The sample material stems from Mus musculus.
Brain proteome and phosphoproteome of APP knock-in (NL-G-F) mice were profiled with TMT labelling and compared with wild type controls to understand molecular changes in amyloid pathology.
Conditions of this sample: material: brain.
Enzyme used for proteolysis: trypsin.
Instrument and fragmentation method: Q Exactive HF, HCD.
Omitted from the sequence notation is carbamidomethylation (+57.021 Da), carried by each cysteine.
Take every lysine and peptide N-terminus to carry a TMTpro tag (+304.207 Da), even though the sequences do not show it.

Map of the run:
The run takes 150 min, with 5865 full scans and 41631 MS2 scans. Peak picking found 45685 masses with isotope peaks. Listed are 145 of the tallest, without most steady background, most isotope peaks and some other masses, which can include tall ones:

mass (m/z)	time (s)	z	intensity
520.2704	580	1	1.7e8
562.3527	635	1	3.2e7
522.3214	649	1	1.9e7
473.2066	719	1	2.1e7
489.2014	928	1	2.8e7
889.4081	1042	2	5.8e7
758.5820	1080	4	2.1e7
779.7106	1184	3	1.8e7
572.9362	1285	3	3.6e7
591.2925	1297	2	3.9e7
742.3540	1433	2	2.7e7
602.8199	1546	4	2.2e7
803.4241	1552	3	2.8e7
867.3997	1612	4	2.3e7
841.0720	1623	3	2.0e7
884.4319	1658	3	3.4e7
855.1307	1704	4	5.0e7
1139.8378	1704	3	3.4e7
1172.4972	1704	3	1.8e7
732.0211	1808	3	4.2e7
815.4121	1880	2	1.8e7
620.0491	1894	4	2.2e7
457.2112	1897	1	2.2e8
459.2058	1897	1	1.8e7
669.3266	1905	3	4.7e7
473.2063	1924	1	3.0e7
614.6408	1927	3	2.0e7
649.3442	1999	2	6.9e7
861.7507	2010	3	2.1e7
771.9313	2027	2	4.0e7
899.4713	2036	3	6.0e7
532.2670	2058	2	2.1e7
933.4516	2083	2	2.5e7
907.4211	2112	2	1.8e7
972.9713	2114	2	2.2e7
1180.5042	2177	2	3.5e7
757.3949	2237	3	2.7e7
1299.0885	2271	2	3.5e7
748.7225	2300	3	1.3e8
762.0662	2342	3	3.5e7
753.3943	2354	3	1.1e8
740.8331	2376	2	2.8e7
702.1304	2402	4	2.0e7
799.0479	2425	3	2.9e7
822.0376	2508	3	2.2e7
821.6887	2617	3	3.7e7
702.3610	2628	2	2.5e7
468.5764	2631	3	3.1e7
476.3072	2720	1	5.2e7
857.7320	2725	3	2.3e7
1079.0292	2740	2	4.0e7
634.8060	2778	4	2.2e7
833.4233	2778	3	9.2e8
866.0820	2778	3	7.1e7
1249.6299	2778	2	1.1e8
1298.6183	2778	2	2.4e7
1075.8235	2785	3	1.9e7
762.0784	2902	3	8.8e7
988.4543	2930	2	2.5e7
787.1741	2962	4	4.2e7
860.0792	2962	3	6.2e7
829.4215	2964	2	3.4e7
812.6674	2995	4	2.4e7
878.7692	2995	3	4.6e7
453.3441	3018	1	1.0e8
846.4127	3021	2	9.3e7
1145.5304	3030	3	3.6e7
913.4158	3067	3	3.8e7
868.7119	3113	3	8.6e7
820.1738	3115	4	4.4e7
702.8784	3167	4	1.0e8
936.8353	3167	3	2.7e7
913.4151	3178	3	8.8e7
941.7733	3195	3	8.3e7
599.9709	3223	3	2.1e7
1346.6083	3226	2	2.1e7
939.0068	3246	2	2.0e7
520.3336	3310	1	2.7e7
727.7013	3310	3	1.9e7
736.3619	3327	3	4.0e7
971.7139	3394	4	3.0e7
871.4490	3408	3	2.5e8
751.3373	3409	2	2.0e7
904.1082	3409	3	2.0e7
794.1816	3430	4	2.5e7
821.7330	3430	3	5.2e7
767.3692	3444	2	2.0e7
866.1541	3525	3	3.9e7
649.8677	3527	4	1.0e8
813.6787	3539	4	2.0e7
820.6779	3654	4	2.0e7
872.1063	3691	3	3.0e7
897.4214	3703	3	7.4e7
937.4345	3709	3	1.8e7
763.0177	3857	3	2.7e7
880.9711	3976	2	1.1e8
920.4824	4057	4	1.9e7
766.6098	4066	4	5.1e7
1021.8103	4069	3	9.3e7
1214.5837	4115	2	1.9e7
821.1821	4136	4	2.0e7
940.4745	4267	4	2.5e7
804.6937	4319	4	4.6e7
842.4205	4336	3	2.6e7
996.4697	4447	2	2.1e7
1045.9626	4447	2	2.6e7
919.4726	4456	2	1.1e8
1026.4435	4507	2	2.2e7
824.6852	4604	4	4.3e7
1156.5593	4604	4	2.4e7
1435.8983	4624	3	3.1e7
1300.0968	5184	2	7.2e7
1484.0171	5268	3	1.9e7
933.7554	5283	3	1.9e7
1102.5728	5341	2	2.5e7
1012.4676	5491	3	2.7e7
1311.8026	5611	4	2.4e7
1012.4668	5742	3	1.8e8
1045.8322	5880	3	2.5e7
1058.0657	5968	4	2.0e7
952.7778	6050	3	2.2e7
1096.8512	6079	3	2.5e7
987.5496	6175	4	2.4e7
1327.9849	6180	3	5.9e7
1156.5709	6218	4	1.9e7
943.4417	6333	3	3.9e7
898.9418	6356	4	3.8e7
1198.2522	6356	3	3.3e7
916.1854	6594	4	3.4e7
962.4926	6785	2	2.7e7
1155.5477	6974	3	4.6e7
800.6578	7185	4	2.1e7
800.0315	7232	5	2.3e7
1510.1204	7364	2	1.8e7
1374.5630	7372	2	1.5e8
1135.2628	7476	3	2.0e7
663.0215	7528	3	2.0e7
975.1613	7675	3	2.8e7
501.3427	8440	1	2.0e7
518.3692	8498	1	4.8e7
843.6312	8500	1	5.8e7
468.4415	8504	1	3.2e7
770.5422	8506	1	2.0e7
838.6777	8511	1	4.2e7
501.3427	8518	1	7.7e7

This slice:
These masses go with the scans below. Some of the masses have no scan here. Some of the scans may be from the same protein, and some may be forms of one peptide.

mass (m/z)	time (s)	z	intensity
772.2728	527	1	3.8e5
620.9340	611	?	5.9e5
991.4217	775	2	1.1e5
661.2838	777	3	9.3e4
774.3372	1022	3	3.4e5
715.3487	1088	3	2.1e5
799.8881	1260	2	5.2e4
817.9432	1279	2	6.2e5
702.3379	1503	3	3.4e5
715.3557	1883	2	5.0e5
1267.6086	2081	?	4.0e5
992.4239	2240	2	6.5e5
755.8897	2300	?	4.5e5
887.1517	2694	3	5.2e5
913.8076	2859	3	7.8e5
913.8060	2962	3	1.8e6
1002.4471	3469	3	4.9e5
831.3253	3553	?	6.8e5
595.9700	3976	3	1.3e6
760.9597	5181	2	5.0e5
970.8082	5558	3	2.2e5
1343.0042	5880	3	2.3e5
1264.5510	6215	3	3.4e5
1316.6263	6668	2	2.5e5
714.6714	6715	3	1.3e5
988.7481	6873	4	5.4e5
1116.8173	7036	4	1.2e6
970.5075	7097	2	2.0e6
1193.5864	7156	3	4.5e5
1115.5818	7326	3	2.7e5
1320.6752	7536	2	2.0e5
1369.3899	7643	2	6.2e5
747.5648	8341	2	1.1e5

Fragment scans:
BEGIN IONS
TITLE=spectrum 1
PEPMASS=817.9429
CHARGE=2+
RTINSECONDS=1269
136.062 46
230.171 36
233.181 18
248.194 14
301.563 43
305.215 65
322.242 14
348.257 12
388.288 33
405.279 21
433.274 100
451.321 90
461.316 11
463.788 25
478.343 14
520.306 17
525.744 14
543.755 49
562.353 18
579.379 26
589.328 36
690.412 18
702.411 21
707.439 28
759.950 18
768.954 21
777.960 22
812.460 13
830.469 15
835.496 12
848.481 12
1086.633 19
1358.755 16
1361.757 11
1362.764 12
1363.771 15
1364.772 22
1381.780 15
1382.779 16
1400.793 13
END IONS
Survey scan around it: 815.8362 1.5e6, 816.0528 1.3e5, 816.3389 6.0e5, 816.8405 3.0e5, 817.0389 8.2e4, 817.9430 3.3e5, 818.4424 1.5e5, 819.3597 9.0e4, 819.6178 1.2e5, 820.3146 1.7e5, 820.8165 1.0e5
Best match: QSS(ph)LQQQK, near certain
Labelled peaks: 305.215 (intact tag) | 405.279 (a1) | 433.274 (b1) | 451.321 (y1) | 520.306 (b2) | 562.353 (y2-NH3) | 579.379 (y2) | 589.328 (b3-H3PO4) | 690.412 (y3-NH3) | 702.411 (b4-H3PO4) | 707.439 (y3) | 768.954 (precursor-H3PO4^2+) | 830.469 (b5-H3PO4) | 835.496 (y4)

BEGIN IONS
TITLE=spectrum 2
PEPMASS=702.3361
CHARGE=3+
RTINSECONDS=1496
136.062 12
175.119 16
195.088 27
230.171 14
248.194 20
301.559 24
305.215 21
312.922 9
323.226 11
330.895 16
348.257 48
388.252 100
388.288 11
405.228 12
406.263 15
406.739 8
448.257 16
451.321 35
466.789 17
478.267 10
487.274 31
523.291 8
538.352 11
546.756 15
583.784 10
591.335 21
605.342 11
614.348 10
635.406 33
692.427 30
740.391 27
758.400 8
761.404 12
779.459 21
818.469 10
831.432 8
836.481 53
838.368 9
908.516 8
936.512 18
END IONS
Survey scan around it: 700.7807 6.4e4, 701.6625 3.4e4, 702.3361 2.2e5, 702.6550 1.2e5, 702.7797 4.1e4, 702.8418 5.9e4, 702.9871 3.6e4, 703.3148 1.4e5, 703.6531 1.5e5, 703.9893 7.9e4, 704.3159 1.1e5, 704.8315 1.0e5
Best match: T(ph)PEGS(ph)PVHGSGPSK, near certain
Labelled peaks: 305.215 (intact tag) | 451.321 (y1) | 478.267 (y7-H2O^2+) | 487.274 (y7^2+) | 538.352 (y2) | 614.348 (b3-H3PO4) | 635.406 (y3) | 692.427 (y4) | 761.404 (y13-H3PO4^2+) | 779.459 (y5) | 818.469 (y6-H2O) | 836.481 (y6) | 838.368 (b5-H3PO4)

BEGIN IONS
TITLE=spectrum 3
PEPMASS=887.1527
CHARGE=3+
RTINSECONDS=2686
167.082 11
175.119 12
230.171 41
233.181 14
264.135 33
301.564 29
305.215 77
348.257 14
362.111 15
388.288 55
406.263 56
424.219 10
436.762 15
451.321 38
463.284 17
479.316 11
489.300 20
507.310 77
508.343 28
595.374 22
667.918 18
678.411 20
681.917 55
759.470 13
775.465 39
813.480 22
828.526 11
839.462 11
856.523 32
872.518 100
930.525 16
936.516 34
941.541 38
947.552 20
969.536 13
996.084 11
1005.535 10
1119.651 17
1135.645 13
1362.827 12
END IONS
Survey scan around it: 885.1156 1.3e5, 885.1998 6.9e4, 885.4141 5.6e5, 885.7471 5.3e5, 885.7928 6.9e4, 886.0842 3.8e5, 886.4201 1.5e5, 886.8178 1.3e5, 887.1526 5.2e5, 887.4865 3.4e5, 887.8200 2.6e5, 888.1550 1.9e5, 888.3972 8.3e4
Best match: TTPPTQKPPS(ph)PPM(ox)SGK, near certain
Labelled peaks: 305.215 (intact tag) | 362.111 (int PPS(ph)) | 406.263 (b1) | 424.219 (int PPTQ) | 451.321 (y1) | 479.316 (a2) | 489.300 (b2-H2O) | 507.310 (b2) | 508.343 (y2) | 595.374 (y3) | 678.411 (y4-CH4SO) | 681.917 (b7^2+) | 759.470 (int PTQK) | 775.465 (y5-CH4SO) | 813.480 (b10-H3PO4^2+) | 839.462 (y5) | 856.523 (int PPTQK) | 872.518 (y6-CH4SO) | 930.525 (b6) | 936.516 (y6) | 1005.535 (y7-H3PO4) | 1362.827 (b7)

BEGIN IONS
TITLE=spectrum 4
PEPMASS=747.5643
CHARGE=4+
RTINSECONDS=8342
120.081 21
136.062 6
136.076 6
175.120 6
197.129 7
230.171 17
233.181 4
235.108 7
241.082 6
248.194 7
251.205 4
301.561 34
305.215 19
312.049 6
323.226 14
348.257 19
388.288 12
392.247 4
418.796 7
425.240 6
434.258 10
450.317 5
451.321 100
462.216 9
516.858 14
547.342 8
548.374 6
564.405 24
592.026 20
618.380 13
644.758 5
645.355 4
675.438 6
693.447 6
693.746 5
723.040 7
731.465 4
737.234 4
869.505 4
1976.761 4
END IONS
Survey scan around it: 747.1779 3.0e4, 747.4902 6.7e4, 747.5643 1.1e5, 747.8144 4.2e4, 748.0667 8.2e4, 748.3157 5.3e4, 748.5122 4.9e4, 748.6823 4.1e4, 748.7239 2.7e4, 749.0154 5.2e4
Best match: unidentified

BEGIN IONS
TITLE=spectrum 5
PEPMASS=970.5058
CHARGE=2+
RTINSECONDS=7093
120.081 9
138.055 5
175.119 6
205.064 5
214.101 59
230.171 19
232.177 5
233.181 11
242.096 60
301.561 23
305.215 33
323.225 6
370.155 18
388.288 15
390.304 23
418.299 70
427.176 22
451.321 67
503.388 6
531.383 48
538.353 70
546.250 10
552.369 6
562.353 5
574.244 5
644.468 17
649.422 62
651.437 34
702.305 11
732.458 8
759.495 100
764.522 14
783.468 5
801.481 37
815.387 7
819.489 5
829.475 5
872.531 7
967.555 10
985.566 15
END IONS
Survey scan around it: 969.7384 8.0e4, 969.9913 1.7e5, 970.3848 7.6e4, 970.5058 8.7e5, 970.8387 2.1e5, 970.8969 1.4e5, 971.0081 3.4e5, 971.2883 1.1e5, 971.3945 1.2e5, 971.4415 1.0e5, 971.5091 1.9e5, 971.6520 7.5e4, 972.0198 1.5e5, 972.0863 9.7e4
Best match: LLLDPS(ph)ST(ph)PTK, very likely or LLLDPS(ph)S(ph)TPTK, long shot
Too few site-determining ions to place the modification firmly.
Labelled peaks for the first candidate: 305.215 (intact tag) | 390.304 (a1) | 418.299 (b1) | 451.321 (y1) | 503.388 (a2) | 531.383 (b2) | 552.369 (y2) | 644.468 (b3) | 649.422 (y3) | 732.458 (y4-H3PO4) | 759.495 (b4) | 819.489 (y5-H3PO4)

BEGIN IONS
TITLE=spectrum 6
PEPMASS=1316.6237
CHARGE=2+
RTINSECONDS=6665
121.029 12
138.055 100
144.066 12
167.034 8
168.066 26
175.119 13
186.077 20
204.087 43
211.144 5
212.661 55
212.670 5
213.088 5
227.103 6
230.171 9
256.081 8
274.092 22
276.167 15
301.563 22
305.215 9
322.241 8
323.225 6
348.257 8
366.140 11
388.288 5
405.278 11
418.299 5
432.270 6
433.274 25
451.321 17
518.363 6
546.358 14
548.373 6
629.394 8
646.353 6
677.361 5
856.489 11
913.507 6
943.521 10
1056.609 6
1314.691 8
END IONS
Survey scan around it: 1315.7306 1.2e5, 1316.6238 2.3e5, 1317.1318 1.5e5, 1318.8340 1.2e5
Best match: QLM(ox)S(ph)QSQDEELSPLAAVETR, toss-up or QLM(ox)SQS(ph)QDEELSPLAAVETR, toss-up
Too few site-determining ions to place the modification firmly.
Labelled peaks for the first candidate: 175.119 (y1) | 276.167 (y2) | 305.215 (intact tag) | 405.278 (a1) | 433.274 (b1) | 518.363 (a2) | 546.358 (b2) | 629.394 (b3-CH4SO) | 646.353 (y6) | 856.489 (y8) | 943.521 (y9) | 1056.609 (y10) | 1314.691 (y12)

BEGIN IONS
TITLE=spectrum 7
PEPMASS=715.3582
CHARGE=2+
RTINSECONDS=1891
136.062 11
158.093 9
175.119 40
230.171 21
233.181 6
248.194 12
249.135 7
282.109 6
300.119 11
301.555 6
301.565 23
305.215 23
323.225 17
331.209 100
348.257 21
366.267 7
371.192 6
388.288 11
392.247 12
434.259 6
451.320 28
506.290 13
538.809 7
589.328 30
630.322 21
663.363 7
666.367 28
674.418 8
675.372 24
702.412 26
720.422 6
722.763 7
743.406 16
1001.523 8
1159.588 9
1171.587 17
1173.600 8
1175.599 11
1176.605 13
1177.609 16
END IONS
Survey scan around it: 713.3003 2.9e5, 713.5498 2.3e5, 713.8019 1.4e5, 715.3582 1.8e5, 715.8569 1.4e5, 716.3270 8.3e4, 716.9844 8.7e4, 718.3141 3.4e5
Best match: SNT(ph)LPSDVGR, near certain
Labelled peaks: 158.093 (y1-NH3) | 175.119 (y1) | 282.109 (int PSD-H2O) | 300.119 (int PSD) | 305.215 (intact tag) | 331.209 (y3) | 392.247 (b1) | 506.290 (b2) | 589.328 (b3-H3PO4) | 630.322 (y6) | 666.367 (precursor-H3PO4^2+) | 702.412 (b4-H3PO4) | 743.406 (y7) | 1001.523 (b7-H3PO4)

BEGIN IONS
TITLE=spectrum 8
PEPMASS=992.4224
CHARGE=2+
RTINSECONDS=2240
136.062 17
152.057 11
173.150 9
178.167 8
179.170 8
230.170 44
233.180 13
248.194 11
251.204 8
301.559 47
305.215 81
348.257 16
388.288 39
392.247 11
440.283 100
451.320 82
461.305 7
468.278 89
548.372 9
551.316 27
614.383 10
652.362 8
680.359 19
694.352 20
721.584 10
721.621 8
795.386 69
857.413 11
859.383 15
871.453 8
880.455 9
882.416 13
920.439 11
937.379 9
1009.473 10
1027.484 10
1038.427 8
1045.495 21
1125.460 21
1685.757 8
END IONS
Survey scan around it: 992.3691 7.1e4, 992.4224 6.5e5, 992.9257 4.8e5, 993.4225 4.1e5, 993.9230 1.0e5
Best match: YM(ox)EDST(ph)YY(ph)K, toss-up or YM(ox)EDS(ph)TYY(ph)K, long shot or YM(ox)EDST(ph)Y(ph)YK, long shot or YM(ox)EDSTY(ph)Y(ph)K, long shot
Too few site-determining ions to place the modification firmly.
Labelled peaks for the first candidate: 305.215 (intact tag) | 440.283 (a1) | 451.320 (y1) | 468.278 (b1) | 551.316 (b2-CH4SO) | 680.359 (b3-CH4SO) | 694.352 (y2) | 795.386 (b4-CH4SO) | 857.413 (y3) | 859.383 (b4) | 882.416 (b5-CH4SO) | 1027.484 (y5-H3PO4) | 1038.427 (y4) | 1125.460 (y5)

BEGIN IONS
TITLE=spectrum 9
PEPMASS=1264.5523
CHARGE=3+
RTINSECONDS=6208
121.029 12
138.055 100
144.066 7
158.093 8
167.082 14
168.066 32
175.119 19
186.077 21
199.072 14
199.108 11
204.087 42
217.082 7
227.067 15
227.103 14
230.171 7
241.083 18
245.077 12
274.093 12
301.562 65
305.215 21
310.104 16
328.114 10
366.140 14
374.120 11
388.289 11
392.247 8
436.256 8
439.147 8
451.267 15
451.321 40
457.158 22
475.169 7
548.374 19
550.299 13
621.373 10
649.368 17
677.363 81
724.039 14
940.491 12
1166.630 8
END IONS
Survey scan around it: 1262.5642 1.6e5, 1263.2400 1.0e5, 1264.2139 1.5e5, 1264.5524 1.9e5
Best match: MNVPET(ph)M(ox)NEVLDM(ox)SDDEGEDAITGDTDK, long shot or MNVPETM(ox)NEVLDM(ox)S(ph)DDEGEDAITGDTDK, long shot
Too few site-determining ions to place the modification firmly.
Labelled peaks for the first candidate: 305.215 (intact tag) | 436.256 (b1) | 451.321 (y1) | 550.299 (b2) | 621.373 (a3) | 649.368 (b3) | 940.491 (y6)

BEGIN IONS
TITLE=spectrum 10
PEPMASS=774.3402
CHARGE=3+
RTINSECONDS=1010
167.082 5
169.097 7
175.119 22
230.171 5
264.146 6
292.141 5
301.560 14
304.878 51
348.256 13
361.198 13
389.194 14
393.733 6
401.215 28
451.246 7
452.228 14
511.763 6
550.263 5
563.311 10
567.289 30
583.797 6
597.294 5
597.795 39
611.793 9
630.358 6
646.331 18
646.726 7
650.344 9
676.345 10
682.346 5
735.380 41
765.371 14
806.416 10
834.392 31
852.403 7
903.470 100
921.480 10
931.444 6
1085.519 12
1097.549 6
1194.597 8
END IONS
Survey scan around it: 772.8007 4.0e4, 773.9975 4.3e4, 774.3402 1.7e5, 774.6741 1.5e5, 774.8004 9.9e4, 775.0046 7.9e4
Best match: GSNSDS(ph)PPGHPAPAPS(ph)PER, near certain
Labelled peaks: 169.097 (int PA) | 175.119 (y1) | 292.141 (int PGH) | 389.194 (int PPGH) | 401.215 (y3) | 563.311 (b3) | 567.289 (y5-H3PO4) | 611.793 (b10-H3PO4^2+) | 646.331 (y13-H3PO4^2+) | 650.344 (b4) | 735.380 (y7-H3PO4) | 765.371 (b5) | 806.416 (y8-H3PO4) | 834.392 (b6-H3PO4) | 903.470 (y9-H3PO4) | 931.444 (b7-H3PO4) | 1085.519 (b9-H3PO4) | 1097.549 (y11-H3PO4) | 1194.597 (y12-H3PO4)

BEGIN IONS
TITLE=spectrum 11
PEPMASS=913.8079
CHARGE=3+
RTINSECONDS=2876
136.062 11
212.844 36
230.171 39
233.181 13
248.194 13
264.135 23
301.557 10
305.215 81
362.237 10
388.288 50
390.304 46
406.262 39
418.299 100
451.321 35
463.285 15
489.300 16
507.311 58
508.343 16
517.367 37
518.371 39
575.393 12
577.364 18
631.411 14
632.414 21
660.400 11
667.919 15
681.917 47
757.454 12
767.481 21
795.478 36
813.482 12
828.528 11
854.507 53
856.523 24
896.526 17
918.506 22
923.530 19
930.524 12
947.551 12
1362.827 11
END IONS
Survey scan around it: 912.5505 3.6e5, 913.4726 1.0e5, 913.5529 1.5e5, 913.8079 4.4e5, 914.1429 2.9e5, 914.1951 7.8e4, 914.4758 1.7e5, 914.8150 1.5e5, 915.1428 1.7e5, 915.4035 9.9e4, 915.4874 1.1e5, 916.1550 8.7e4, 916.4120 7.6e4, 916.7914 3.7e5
Compared with scan 3, the neutral mass is about 79.97 Da heavier. Recurring here: that scan's b1, b2, b6, b7, b7^2+, y1 and y2.
Best match: TTPPTQKPPS(ph)PPM(ox)S(ph)GK, near certain
Labelled peaks: 305.215 (intact tag) | 406.262 (b1) | 451.321 (y1) | 489.300 (b2-H2O) | 507.311 (b2) | 508.343 (y2) | 577.364 (y3-H3PO4) | 681.917 (b7^2+) | 813.482 (b10-H3PO4^2+) | 856.523 (int PPTQK) | 918.506 (y6-H3PO4) | 930.524 (b6) | 1362.827 (b7)

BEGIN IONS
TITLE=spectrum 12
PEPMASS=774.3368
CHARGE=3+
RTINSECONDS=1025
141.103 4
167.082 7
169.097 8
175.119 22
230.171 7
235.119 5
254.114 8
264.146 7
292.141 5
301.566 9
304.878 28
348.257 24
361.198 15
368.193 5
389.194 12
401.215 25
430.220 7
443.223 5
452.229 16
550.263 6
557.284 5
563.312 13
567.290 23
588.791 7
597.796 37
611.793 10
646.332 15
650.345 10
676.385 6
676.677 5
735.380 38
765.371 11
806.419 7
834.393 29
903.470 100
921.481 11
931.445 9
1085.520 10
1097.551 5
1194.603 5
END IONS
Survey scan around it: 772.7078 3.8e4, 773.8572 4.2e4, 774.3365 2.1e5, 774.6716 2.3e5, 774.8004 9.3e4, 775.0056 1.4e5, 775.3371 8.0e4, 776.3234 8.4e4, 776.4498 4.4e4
Same precursor as scan 10 and at about the same time. Recurring here: scan 10's b3, b4, b5, y1 and y3.
Best match: GSNSDS(ph)PPGHPAPAPS(ph)PER, near certain
Labelled peaks: 141.103 (int PA-CO) | 169.097 (int PA) | 175.119 (y1) | 235.119 (int HP) | 292.141 (int PGH) | 368.193 (y7-H3PO4^2+) | 389.194 (int PPGH) | 401.215 (y3) | 557.284 (int PPGHPA) | 563.312 (b3) | 567.290 (y5-H3PO4) | 611.793 (b10-H3PO4^2+) | 646.332 (y13-H3PO4^2+) | 650.345 (b4) | 735.380 (y7-H3PO4) | 765.371 (b5) | 806.419 (y8-H3PO4) | 834.393 (b6-H3PO4) | 903.470 (y9-H3PO4) | 931.445 (b7-H3PO4) | 1085.520 (b9-H3PO4) | 1097.551 (y11-H3PO4) | 1194.603 (y12-H3PO4)

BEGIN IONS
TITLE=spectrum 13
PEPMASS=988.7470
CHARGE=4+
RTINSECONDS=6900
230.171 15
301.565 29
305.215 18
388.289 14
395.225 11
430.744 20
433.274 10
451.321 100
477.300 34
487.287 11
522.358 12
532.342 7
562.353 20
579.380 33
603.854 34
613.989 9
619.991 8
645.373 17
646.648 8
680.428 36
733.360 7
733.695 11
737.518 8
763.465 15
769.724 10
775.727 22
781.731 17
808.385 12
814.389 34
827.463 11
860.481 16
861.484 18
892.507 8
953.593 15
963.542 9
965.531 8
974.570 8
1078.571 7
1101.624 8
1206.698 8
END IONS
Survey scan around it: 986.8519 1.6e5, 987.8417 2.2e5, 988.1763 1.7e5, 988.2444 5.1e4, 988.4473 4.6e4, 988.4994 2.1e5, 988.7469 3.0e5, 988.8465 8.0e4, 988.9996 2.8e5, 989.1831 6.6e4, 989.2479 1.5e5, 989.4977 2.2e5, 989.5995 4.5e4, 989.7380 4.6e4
Best match: KSEPSS(ph)PDHGSSAIEQDLAALDAEM(ox)TQK as its M+1 isotope, likely or KSEPS(ph)SPDHGSSAIEQDLAALDAEM(ox)TQK as its M+1 isotope, long shot
Too few site-determining ions to place the modification firmly.
Labelled peaks for the first candidate: 305.215 (intact tag) | 451.321 (y1) | 477.300 (b3^2+) | 562.353 (y2-NH3) | 579.380 (y2) | 603.854 (b6-H3PO4^2+) | 680.428 (y3) | 733.360 (b15^3+) | 733.695 (b15^3+ iso1) | 737.518 (b1) | 763.465 (y4-CH4SO) | 814.389 (b17^3+) | 827.463 (y4) | 892.507 (y5-CH4SO) | 953.593 (b3) | 963.542 (y6-CH4SO) | 1078.571 (y7-CH4SO) | 1206.698 (b6-H3PO4)

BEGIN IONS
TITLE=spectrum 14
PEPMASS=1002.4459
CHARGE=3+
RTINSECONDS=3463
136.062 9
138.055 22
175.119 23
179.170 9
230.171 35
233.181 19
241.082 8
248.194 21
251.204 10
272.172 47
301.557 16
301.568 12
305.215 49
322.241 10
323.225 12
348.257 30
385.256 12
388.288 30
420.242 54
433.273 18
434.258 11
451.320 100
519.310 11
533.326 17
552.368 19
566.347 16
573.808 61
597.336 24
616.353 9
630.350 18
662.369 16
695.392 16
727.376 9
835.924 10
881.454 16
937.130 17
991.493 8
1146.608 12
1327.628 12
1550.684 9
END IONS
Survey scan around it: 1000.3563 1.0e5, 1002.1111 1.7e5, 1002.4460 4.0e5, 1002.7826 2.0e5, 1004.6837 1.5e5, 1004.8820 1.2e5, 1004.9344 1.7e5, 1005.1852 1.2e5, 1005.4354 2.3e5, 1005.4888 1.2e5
Best match: DLES(ph)ASRTLPS(ph)EDEEGEEDK as its M+1 isotope, toss-up or DLESASRT(ph)LPS(ph)EDEEGEEDK as its M+1 isotope, toss-up or DLESAS(ph)RTLPS(ph)EDEEGEEDK as its M+1 isotope, long shot
Too few site-determining ions to place the modification firmly.
Labelled peaks for the first candidate: 305.215 (intact tag) | 420.242 (b1) | 451.320 (y1) | 533.326 (b2) | 566.347 (y2) | 573.808 (b8-H3PO4^2+) | 630.350 (b9-H3PO4^2+) | 662.369 (b3) | 695.392 (y3) | 881.454 (y5) | 1146.608 (b8-H3PO4)

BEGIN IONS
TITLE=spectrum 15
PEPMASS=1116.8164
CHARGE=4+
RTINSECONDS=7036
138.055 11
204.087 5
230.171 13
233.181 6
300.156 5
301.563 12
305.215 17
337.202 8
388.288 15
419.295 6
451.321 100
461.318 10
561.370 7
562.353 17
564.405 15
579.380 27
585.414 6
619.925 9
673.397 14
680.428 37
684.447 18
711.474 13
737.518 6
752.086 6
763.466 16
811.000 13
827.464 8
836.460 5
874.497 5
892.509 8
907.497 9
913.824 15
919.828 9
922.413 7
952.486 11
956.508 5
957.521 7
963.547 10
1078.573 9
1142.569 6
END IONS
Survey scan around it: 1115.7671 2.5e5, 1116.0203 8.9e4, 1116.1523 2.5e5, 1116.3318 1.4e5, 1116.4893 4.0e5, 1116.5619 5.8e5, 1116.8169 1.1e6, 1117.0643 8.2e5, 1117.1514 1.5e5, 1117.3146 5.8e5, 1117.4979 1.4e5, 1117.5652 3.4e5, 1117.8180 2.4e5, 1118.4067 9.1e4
Best match: KKS(ph)EPSS(ph)PDHGSSAIEQDLAALDAEM(ox)TQK as its M+1 isotope, toss-up or KKS(ph)EPSSPDHGS(ph)SAIEQDLAALDAEM(ox)TQK as its M+1 isotope, long shot or KKS(ph)EPSSPDHGSS(ph)AIEQDLAALDAEM(ox)TQK as its M+1 isotope, long shot or KKS(ph)EPS(ph)SPDHGSSAIEQDLAALDAEM(ox)TQK as its M+1 isotope, long shot
Too few site-determining ions to place the modification firmly.
Labelled peaks for the first candidate: 300.156 (int DLA) | 305.215 (intact tag) | 451.321 (y1) | 561.370 (y2-H2O) | 562.353 (y2-NH3) | 579.380 (y2) | 585.414 (b2^2+) | 619.925 (b3-H3PO4^2+) | 680.428 (y3) | 684.447 (b4-H3PO4^2+) | 737.518 (b1) | 763.466 (y4-CH4SO) | 827.464 (y4) | 892.509 (y5-CH4SO) | 956.508 (y5) | 963.547 (y6-CH4SO) | 1078.573 (y7-CH4SO) | 1142.569 (y7)

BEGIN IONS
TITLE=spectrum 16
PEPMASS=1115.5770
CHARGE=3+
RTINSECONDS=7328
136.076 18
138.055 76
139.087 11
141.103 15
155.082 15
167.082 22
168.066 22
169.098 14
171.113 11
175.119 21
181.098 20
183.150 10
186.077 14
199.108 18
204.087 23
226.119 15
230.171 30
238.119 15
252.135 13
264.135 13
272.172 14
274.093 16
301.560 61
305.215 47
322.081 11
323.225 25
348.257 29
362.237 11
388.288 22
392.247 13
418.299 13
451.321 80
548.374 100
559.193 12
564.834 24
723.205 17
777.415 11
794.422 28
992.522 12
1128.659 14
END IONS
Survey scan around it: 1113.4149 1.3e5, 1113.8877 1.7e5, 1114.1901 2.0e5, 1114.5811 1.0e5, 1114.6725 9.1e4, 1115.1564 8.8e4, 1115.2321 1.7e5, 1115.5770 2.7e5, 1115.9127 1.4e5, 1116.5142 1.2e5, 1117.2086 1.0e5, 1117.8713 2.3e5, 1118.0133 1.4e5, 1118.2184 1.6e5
Best match: ADTTTPTPTAILAPGS(ph)PAS(ph)PPGSLEPK as its M+2 isotope, long shot or ADTTTPTPT(ph)AILAPGS(ph)PASPPGSLEPK as its M+2 isotope, long shot or ADTTTPTPT(ph)AILAPGSPAS(ph)PPGSLEPK as its M+2 isotope, long shot
Too few site-determining ions to place the modification firmly.
Labelled peaks for the first candidate: 226.119 (int APG) | 252.135 (int PPG) | 305.215 (intact tag) | 322.081 (int PGS(ph)) | 348.257 (a1) | 451.321 (y1) | 548.374 (y2) | 564.834 (y8^2+) | 794.422 (b5) | 992.522 (b7) | 1128.659 (y8)

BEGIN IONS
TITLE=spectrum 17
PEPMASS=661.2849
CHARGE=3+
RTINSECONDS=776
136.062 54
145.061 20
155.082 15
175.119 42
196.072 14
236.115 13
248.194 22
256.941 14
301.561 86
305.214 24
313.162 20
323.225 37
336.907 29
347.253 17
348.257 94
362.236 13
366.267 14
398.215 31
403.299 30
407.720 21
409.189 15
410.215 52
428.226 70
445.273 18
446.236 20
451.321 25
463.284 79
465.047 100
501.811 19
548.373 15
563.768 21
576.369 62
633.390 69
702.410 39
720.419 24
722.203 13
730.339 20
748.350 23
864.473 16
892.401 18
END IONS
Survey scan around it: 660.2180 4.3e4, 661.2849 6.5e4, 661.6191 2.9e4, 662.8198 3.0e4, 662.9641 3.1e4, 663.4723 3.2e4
Best match: GTLGSSGSS(ph)GGS(ph)HPSSR, long shot or GTLGSSGSSGGS(ph)HPSS(ph)R, long shot or GTLGSSGSSGGS(ph)HPS(ph)SR, long shot or GTLGSSGS(ph)SGGS(ph)HPSSR, long shot
Too few site-determining ions to place the modification firmly.
Labelled peaks for the first candidate: 175.119 (y1) | 305.214 (intact tag) | 362.236 (b1) | 428.226 (y4-H2O) | 445.273 (b2-H2O) | 446.236 (y4) | 463.284 (b2) | 548.373 (a3) | 576.369 (b3) | 633.390 (b4) | 702.410 (b5-H2O) | 720.419 (b5) | 864.473 (b7)

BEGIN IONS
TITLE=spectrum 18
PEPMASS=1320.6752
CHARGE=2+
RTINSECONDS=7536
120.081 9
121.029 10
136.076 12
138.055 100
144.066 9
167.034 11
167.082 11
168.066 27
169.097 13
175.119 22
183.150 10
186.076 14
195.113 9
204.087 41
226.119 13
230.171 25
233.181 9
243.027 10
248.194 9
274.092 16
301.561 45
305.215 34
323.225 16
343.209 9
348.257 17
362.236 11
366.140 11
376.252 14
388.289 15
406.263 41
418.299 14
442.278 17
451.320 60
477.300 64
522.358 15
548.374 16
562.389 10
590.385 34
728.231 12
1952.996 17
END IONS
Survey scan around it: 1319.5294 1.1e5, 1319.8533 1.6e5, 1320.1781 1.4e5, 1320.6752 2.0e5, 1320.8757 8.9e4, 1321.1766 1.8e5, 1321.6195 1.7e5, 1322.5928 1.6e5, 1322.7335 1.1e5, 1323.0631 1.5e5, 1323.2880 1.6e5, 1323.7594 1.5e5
Best match: TALPT(ph)SGSSTGELELLAGEVPAR, long shot or TALPTS(ph)GSSTGELELLAGEVPAR, long shot or TALPTSGS(ph)STGELELLAGEVPAR, long shot or TALPTSGSS(ph)TGELELLAGEVPAR, long shot
Too few site-determining ions to place the modification firmly.
Labelled peaks for the first candidate: 175.119 (y1) | 305.215 (intact tag) | 343.209 (y3) | 406.263 (b1) | 442.278 (y4) | 477.300 (b2) | 562.389 (a3) | 590.385 (b3) | 1952.996 (y20-H3PO4)

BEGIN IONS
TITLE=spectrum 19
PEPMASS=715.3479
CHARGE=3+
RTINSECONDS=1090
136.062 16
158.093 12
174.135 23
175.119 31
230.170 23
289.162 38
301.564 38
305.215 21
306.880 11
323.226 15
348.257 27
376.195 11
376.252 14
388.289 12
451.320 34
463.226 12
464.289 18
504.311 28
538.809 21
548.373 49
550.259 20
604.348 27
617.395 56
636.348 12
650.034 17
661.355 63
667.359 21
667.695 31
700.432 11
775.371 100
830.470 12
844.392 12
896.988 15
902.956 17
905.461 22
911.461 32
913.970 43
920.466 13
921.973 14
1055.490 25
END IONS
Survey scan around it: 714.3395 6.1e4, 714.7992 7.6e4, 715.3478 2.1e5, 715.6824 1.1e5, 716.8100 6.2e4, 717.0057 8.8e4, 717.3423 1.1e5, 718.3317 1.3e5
Best match: AGALM(ox)ARPNS(ph)PQSSGSGR, near certain
Labelled peaks: 158.093 (y1-NH3) | 175.119 (y1) | 305.215 (intact tag) | 348.257 (a1) | 376.195 (y4) | 376.252 (b1) | 463.226 (y5) | 504.311 (b3) | 550.259 (y6) | 617.395 (b4) | 636.348 (b10-H3PO4^2+) | 700.432 (b5-CH4SO) | 775.371 (y8) | 844.392 (y9-H3PO4) | 1055.490 (y11-H3PO4)

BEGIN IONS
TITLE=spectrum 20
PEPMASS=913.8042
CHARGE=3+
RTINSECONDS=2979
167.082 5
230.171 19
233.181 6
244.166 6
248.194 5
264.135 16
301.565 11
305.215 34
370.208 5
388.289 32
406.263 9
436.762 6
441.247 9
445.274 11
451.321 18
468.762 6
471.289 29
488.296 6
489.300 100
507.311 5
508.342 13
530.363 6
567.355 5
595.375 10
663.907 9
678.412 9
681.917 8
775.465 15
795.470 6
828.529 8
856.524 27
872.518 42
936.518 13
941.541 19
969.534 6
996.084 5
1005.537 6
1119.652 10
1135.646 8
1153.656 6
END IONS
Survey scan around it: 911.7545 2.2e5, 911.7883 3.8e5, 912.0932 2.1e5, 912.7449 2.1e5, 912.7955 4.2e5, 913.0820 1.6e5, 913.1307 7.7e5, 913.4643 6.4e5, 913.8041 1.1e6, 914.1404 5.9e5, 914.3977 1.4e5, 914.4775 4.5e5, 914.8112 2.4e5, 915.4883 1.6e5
Same precursor as scan 11, but 2 min later. A modification may sit on another residue here, which would move the fragments between the two sites. Recurring here: scan 11's b1, b2, y1 and y2.
Best match: TTPPT(ph)QKPPS(ph)PPM(ox)SGK, likely or TT(ph)PPTQKPPS(ph)PPM(ox)SGK, long shot
Too few site-determining ions to place the modification firmly.
Labelled peaks for the first candidate: 305.215 (intact tag) | 406.263 (b1) | 436.762 (y6-CH4SO^2+) | 451.321 (y1) | 468.762 (y6^2+) | 489.300 (b2-H2O) | 507.311 (b2) | 508.342 (y2) | 595.375 (y3) | 678.412 (y4-CH4SO) | 775.465 (y5-CH4SO) | 872.518 (y6-CH4SO) | 936.518 (y6) | 1005.537 (y7-H3PO4)

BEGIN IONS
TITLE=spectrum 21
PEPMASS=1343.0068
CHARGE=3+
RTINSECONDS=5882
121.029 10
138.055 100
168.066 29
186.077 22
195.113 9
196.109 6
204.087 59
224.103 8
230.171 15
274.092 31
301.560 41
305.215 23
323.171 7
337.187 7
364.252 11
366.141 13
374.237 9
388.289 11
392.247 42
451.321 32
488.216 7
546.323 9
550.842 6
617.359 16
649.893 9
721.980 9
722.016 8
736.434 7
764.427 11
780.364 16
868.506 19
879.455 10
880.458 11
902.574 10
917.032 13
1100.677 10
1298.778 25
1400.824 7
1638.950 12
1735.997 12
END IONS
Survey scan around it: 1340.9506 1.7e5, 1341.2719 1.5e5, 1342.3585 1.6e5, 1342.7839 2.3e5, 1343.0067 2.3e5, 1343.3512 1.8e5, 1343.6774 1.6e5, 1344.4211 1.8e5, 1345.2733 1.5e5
Best match: SPGAFDM(ox)SGVGGSLAESVGS(ph)PPPAATPTPTPPTRK as its M+1 isotope, toss-up or SPGAFDM(ox)S(ph)GVGGSLAESVGSPPPAATPTPTPPTRK as its M+1 isotope, long shot or SPGAFDM(ox)SGVGGS(ph)LAESVGSPPPAATPTPTPPTRK as its M+1 isotope, long shot or SPGAFDM(ox)SGVGGSLAES(ph)VGSPPPAATPTPTPPTRK as its M+1 isotope, long shot
Too few site-determining ions to place the modification firmly.
Labelled peaks for the first candidate: 305.215 (intact tag) | 337.187 (int PPAA) | 364.252 (a1) | 392.247 (b1) | 451.321 (y1) | 488.216 (int PGAFD) | 546.323 (b3) | 550.842 (y7^2+) | 617.359 (b4) | 649.893 (y9^2+) | 736.434 (a5) | 764.427 (b5) | 868.506 (y14^2+) | 879.455 (b6) | 880.458 (b6 iso1) | 902.574 (y5) | 917.032 (y15^2+) | 1100.677 (y7) | 1298.778 (y9) | 1638.950 (y13) | 1735.997 (y14)

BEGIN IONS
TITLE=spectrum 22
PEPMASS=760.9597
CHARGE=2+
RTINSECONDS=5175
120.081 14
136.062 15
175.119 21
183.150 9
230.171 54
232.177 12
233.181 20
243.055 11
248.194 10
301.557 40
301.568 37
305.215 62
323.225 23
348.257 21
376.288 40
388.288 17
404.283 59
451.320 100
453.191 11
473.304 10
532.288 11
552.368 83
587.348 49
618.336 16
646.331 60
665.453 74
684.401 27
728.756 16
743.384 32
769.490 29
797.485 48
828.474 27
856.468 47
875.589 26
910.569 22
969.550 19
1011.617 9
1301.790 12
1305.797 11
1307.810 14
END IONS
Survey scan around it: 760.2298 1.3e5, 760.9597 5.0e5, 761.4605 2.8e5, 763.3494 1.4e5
Best match: IT(ph)RTITK, long shot or ITRT(ph)ITK, long shot
Too few site-determining ions to place the modification firmly.
Labelled peaks for the first candidate: 305.215 (intact tag) | 451.320 (y1) | 552.368 (y2) | 665.453 (y3) | 856.468 (b4) | 969.550 (b5)

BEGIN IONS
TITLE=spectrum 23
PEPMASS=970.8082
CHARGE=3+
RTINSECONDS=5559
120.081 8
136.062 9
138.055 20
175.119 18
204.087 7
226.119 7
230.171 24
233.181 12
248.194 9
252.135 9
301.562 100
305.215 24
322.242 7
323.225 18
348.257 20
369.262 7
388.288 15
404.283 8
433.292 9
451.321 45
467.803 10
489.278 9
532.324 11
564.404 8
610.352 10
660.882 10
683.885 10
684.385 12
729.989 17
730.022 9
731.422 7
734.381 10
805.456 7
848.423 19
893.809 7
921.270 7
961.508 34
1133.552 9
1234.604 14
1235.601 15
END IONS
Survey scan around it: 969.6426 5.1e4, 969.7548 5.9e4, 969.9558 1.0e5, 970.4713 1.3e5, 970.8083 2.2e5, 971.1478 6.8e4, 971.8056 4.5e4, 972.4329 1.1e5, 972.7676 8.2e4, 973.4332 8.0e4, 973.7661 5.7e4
Best match: KQS(ph)ESS(ph)FITGDINSSASLNR as its M+1 isotope, toss-up or KQS(ph)ES(ph)SFITGDINSSASLNR as its M+1 isotope, toss-up
Too few site-determining ions to place the modification firmly.
Labelled peaks for the first candidate: 120.081 (imm. F) | 175.119 (y1) | 305.215 (intact tag) | 369.262 (b1^2+) | 433.292 (b2^2+) | 467.803 (b3-H3PO4^2+) | 489.278 (y4) | 532.324 (b4-H3PO4^2+) | 734.381 (y7) | 848.423 (y8) | 961.508 (y9) | 1133.552 (y11) | 1234.604 (y12) | 1235.601 (y12 iso1)

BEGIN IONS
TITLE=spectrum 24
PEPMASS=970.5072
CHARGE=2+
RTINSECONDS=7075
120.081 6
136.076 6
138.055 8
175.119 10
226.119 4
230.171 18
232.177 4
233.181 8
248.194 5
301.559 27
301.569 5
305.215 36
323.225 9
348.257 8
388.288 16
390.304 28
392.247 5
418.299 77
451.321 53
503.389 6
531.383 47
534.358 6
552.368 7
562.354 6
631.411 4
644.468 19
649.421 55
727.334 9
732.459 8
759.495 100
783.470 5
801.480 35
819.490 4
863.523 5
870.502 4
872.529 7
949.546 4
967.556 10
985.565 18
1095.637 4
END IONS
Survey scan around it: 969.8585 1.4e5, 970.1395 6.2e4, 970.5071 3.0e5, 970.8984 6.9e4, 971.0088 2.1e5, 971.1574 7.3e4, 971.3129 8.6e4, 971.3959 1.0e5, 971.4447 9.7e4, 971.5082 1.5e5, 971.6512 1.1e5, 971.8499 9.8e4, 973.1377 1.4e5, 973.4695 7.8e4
The same precursor as scan 5 and at about the same time. The peaks in common include that scan's b1, b2, b3, b4, y1, y2 and y3.
Best match: LLLDPS(ph)ST(ph)PTK, very likely or LLLDPS(ph)S(ph)TPTK, long shot
Too few site-determining ions to place the modification firmly.
Labelled peaks for the first candidate: 305.215 (intact tag) | 390.304 (a1) | 418.299 (b1) | 451.321 (y1) | 503.389 (a2) | 531.383 (b2) | 534.358 (y2-H2O) | 552.368 (y2) | 631.411 (y3-H2O) | 644.468 (b3) | 649.421 (y3) | 732.459 (y4-H3PO4) | 759.495 (b4) | 819.490 (y5-H3PO4)

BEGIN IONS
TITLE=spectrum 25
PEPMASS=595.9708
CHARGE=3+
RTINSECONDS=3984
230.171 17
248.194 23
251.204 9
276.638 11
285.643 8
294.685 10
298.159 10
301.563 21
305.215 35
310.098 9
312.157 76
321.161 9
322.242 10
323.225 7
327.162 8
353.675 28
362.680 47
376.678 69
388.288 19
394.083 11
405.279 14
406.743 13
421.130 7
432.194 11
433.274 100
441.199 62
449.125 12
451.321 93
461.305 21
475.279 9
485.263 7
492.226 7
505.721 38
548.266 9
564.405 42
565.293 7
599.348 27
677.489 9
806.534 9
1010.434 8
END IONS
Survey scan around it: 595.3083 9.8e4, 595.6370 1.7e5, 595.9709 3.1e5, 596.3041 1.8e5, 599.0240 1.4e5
Best match: GRAGAEGT(ph)PGARGSR as its M+2 isotope, long shot or GRAGAEGTPGARGS(ph)R as its M+2 isotope, long shot
Too few site-determining ions to place the modification firmly.
Labelled peaks for the first candidate: 305.215 (intact tag) | 432.194 (y8-H2O^2+) | 441.199 (y8^2+) | 475.279 (y4)

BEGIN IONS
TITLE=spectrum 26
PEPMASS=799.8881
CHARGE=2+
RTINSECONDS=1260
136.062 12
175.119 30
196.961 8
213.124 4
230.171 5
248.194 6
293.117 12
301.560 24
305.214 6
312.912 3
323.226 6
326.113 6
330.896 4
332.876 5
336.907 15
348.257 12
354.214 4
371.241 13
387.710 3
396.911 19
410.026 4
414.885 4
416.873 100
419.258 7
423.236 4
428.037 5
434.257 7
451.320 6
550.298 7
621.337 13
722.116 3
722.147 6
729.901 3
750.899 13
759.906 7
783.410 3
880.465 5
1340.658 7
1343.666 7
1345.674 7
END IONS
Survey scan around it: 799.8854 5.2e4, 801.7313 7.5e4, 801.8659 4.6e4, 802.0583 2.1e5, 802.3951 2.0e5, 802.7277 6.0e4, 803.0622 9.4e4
Best match: NMAPSQQS(ph)PVR, likely or NMAPS(ph)QQSPVR, long shot
Too few site-determining ions to place the modification firmly.
Labelled peaks for the first candidate: 175.119 (y1) | 305.214 (intact tag) | 354.214 (y3-NH3) | 371.241 (y3) | 419.258 (b1) | 550.298 (b2) | 621.337 (b3) | 750.899 (precursor-H3PO4^2+) | 783.410 (y7-H3PO4) | 880.465 (y8-H3PO4)

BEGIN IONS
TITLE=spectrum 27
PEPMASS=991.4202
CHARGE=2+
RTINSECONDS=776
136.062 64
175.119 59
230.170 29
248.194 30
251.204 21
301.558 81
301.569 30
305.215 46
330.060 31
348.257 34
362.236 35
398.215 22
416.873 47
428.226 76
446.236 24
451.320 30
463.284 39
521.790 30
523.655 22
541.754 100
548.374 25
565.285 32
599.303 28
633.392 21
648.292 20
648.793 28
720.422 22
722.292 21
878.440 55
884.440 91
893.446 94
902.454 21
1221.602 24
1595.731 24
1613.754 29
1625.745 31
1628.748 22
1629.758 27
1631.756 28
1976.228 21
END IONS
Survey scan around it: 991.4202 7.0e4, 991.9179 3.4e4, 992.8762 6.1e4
Best match: GTLGSS(ph)GSSGGSHPSS(ph)R, long shot or GTLGSSGSSGGS(ph)HPSS(ph)R, long shot or GTLGSSGS(ph)SGGSHPSS(ph)R, long shot or GTLGSSGSS(ph)GGSHPSS(ph)R, long shot
Too few site-determining ions to place the modification firmly.
Labelled peaks for the first candidate: 175.119 (y1) | 305.215 (intact tag) | 362.236 (b1) | 428.226 (y4-H3PO4) | 463.284 (b2) | 548.374 (a3) | 565.285 (y5-H3PO4) | 633.392 (b4) | 720.422 (b5) | 1221.602 (b12-H3PO4)

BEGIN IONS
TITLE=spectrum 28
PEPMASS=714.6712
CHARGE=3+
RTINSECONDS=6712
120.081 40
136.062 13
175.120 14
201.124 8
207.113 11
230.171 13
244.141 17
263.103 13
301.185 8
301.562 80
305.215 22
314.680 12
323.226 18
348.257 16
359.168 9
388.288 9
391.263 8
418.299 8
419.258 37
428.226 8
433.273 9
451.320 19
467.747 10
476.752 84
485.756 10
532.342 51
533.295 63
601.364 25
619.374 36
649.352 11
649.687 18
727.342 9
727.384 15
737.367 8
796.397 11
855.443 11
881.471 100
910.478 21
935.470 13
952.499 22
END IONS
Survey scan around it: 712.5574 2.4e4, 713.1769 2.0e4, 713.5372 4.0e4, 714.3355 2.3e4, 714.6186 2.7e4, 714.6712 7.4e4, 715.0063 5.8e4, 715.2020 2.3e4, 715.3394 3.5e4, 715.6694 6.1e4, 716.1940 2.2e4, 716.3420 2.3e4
Best match: NLSFDIPTGS(ph)LRDS(ph)R, likely or NLSFDIPT(ph)GSLRDS(ph)R, long shot
Too few site-determining ions to place the modification firmly.
Labelled peaks for the first candidate: 120.081 (imm. F) | 175.120 (y1) | 244.141 (y2-H3PO4) | 305.215 (intact tag) | 314.680 (y5-H3PO4^2+) | 359.168 (y3-H3PO4) | 391.263 (a1) | 419.258 (b1) | 532.342 (b2) | 601.364 (b3-H2O) | 619.374 (b3) | 881.471 (b5)

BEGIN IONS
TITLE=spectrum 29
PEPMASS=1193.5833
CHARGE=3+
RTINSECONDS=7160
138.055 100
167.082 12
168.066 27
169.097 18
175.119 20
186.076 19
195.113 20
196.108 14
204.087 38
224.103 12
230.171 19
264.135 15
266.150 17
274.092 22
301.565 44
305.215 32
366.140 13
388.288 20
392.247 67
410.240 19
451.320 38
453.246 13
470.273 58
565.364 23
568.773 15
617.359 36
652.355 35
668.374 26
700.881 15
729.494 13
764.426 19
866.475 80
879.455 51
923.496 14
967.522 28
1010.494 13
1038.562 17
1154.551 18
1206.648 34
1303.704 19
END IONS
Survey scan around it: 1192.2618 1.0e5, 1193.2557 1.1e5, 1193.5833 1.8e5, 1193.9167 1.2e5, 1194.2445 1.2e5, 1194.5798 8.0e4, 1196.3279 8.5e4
Best match: SPGAFDMSGVGGSLAESVGS(ph)PPPAATPTPTPPTR as its M+1 isotope, toss-up or SPGAFDMSGVGGS(ph)LAESVGSPPPAATPTPTPPTR as its M+1 isotope, long shot or SPGAFDMSGVGGSLAES(ph)VGSPPPAATPTPTPPTR as its M+1 isotope, long shot or SPGAFDMS(ph)GVGGSLAESVGSPPPAATPTPTPPTR as its M+1 isotope, long shot
Too few site-determining ions to place the modification firmly.
Labelled peaks for the first candidate: 169.097 (int PA) | 175.119 (y1) | 195.113 (int PP) | 266.150 (int PPA) | 305.215 (intact tag) | 392.247 (b1) | 453.246 (y4-NH3) | 470.273 (y4) | 617.359 (b4) | 652.355 (y13^2+) | 668.374 (y6) | 700.881 (y14^2+) | 764.426 (b5) | 866.475 (y8) | 879.455 (b6) | 967.522 (y9) | 1010.494 (b7) | 1038.562 (y10) | 1154.551 (b9) | 1206.648 (y12) | 1303.704 (y13)

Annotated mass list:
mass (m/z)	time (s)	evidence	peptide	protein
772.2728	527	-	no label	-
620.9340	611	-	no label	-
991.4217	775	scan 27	GTLGSS(ph)GSSGGSHPSS(ph)R (only a guess)	a variant or close relative of Abi2, if the peptide is right
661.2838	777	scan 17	GTLGSSGSS(ph)GGS(ph)HPSSR (only a guess)	a variant or close relative of Abi2, if the peptide is right
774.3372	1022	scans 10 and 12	GSNSDS(ph)PPGHPAPAPS(ph)PER	Ankrd63
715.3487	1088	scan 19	AGALM(ox)ARPNS(ph)PQSSGSGR	Ankrd63
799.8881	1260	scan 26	NMAPSQQS(ph)PVR (site uncertain)	Abi2
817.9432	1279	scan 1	QSS(ph)LQQQK	Syne1
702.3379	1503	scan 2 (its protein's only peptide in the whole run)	T(ph)PEGS(ph)PVHGSGPSK	Apc2 (rests on one peptide)
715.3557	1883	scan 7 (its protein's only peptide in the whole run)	SNT(ph)LPSDVGR	Grip1 (rests on one peptide)
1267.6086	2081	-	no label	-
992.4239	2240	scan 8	YM(ox)EDST(ph)YY(ph)K (site uncertain)	Ptk2
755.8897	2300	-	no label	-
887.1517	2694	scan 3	TTPPTQKPPS(ph)PPM(ox)SGK	Abi2
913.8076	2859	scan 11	TTPPTQKPPS(ph)PPM(ox)S(ph)GK	Abi2
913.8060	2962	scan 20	TTPPT(ph)QKPPS(ph)PPM(ox)SGK (site uncertain)	Abi2
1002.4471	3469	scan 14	DLES(ph)ASRTLPS(ph)EDEEGEEDK as its M+1 isotope (site uncertain)	Syne1
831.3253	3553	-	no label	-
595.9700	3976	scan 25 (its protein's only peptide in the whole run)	GRAGAEGT(ph)PGARGSR as its M+2 isotope (only a guess)	Apc2, if the peptide is right (rests on one peptide)
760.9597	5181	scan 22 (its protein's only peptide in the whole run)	IT(ph)RTITK (only a guess)	A2m, if the peptide is right (rests on one peptide)
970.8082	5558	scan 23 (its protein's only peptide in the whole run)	KQS(ph)ESS(ph)FITGDINSSASLNR as its M+1 isotope (site uncertain)	Adgrl3 (rests on one peptide)
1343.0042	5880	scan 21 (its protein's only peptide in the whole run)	SPGAFDM(ox)SGVGGSLAESVGS(ph)PPPAATPTPTPPTRK as its M+1 isotope (site uncertain)	Epn1 (rests on one peptide)
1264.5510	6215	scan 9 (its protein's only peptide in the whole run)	MNVPET(ph)M(ox)NEVLDM(ox)SDDEGEDAITGDTDK (only a guess)	Ank3 (or a close relative), if the peptide is right (rests on one peptide)
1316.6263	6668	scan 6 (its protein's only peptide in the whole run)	QLM(ox)S(ph)QSQDEELSPLAAVETR (site uncertain)	Cep97 (rests on one peptide)
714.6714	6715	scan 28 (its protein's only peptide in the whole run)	NLSFDIPTGS(ph)LRDS(ph)R (site uncertain)	Vps13d (rests on one peptide)
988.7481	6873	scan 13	KSEPSS(ph)PDHGSSAIEQDLAALDAEM(ox)TQK as its M+1 isotope (site uncertain)	Plcb1
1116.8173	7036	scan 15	KKS(ph)EPSS(ph)PDHGSSAIEQDLAALDAEM(ox)TQK as its M+1 isotope (site uncertain)	Plcb1
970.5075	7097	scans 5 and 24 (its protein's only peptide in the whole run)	LLLDPS(ph)ST(ph)PTK (site uncertain)	Lamtor1 (rests on one peptide)
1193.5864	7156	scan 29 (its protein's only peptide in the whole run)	SPGAFDMSGVGGSLAESVGS(ph)PPPAATPTPTPPTR as its M+1 isotope (site uncertain)	Epn1 (rests on one peptide)
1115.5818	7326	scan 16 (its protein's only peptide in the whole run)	ADTTTPTPTAILAPGS(ph)PAS(ph)PPGSLEPK as its M+2 isotope (only a guess)	Brd2, if the peptide is right (rests on one peptide)
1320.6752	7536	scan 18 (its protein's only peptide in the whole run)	TALPT(ph)SGSSTGELELLAGEVPAR (only a guess)	Epn1, if the peptide is right (rests on one peptide)
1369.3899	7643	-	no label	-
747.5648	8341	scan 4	no label	-

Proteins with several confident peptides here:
- Scans 1 and 14: 2 peptides of Nesprin-1 (Syne1, Q6ZWR6). These scans cover residues 6237-6244 and 8298-8317 of its 8799 residues.
- Scans 3, 11, 20 and 26: 2 peptides of Abl interactor 2 (Abi2, P62484). These scans cover residues 168-183 and 214-224 of its 446 residues. Scans 17 and 27 may belong here too.
- Scans 10, 12 and 19: 2 peptides of Ankyrin repeat domain-containing protein 63 (Ankrd63, A2ARS0). These scans cover residues 188-206 and 284-301 of its 390 residues.
- Scans 13 and 15: 2 peptides of 1-phosphatidylinositol 4,5-bisphosphate phosphodiesterase beta-1 (Plcb1, Q9Z1B3). These scans cover residues 976-1004 of its 1216 residues.
- Scans 21 and 29: 2 peptides of Epsin-1 (Epn1, Q80VP1). These scans cover residues 434-468 of its 575 residues. Scan 18 may belong here too.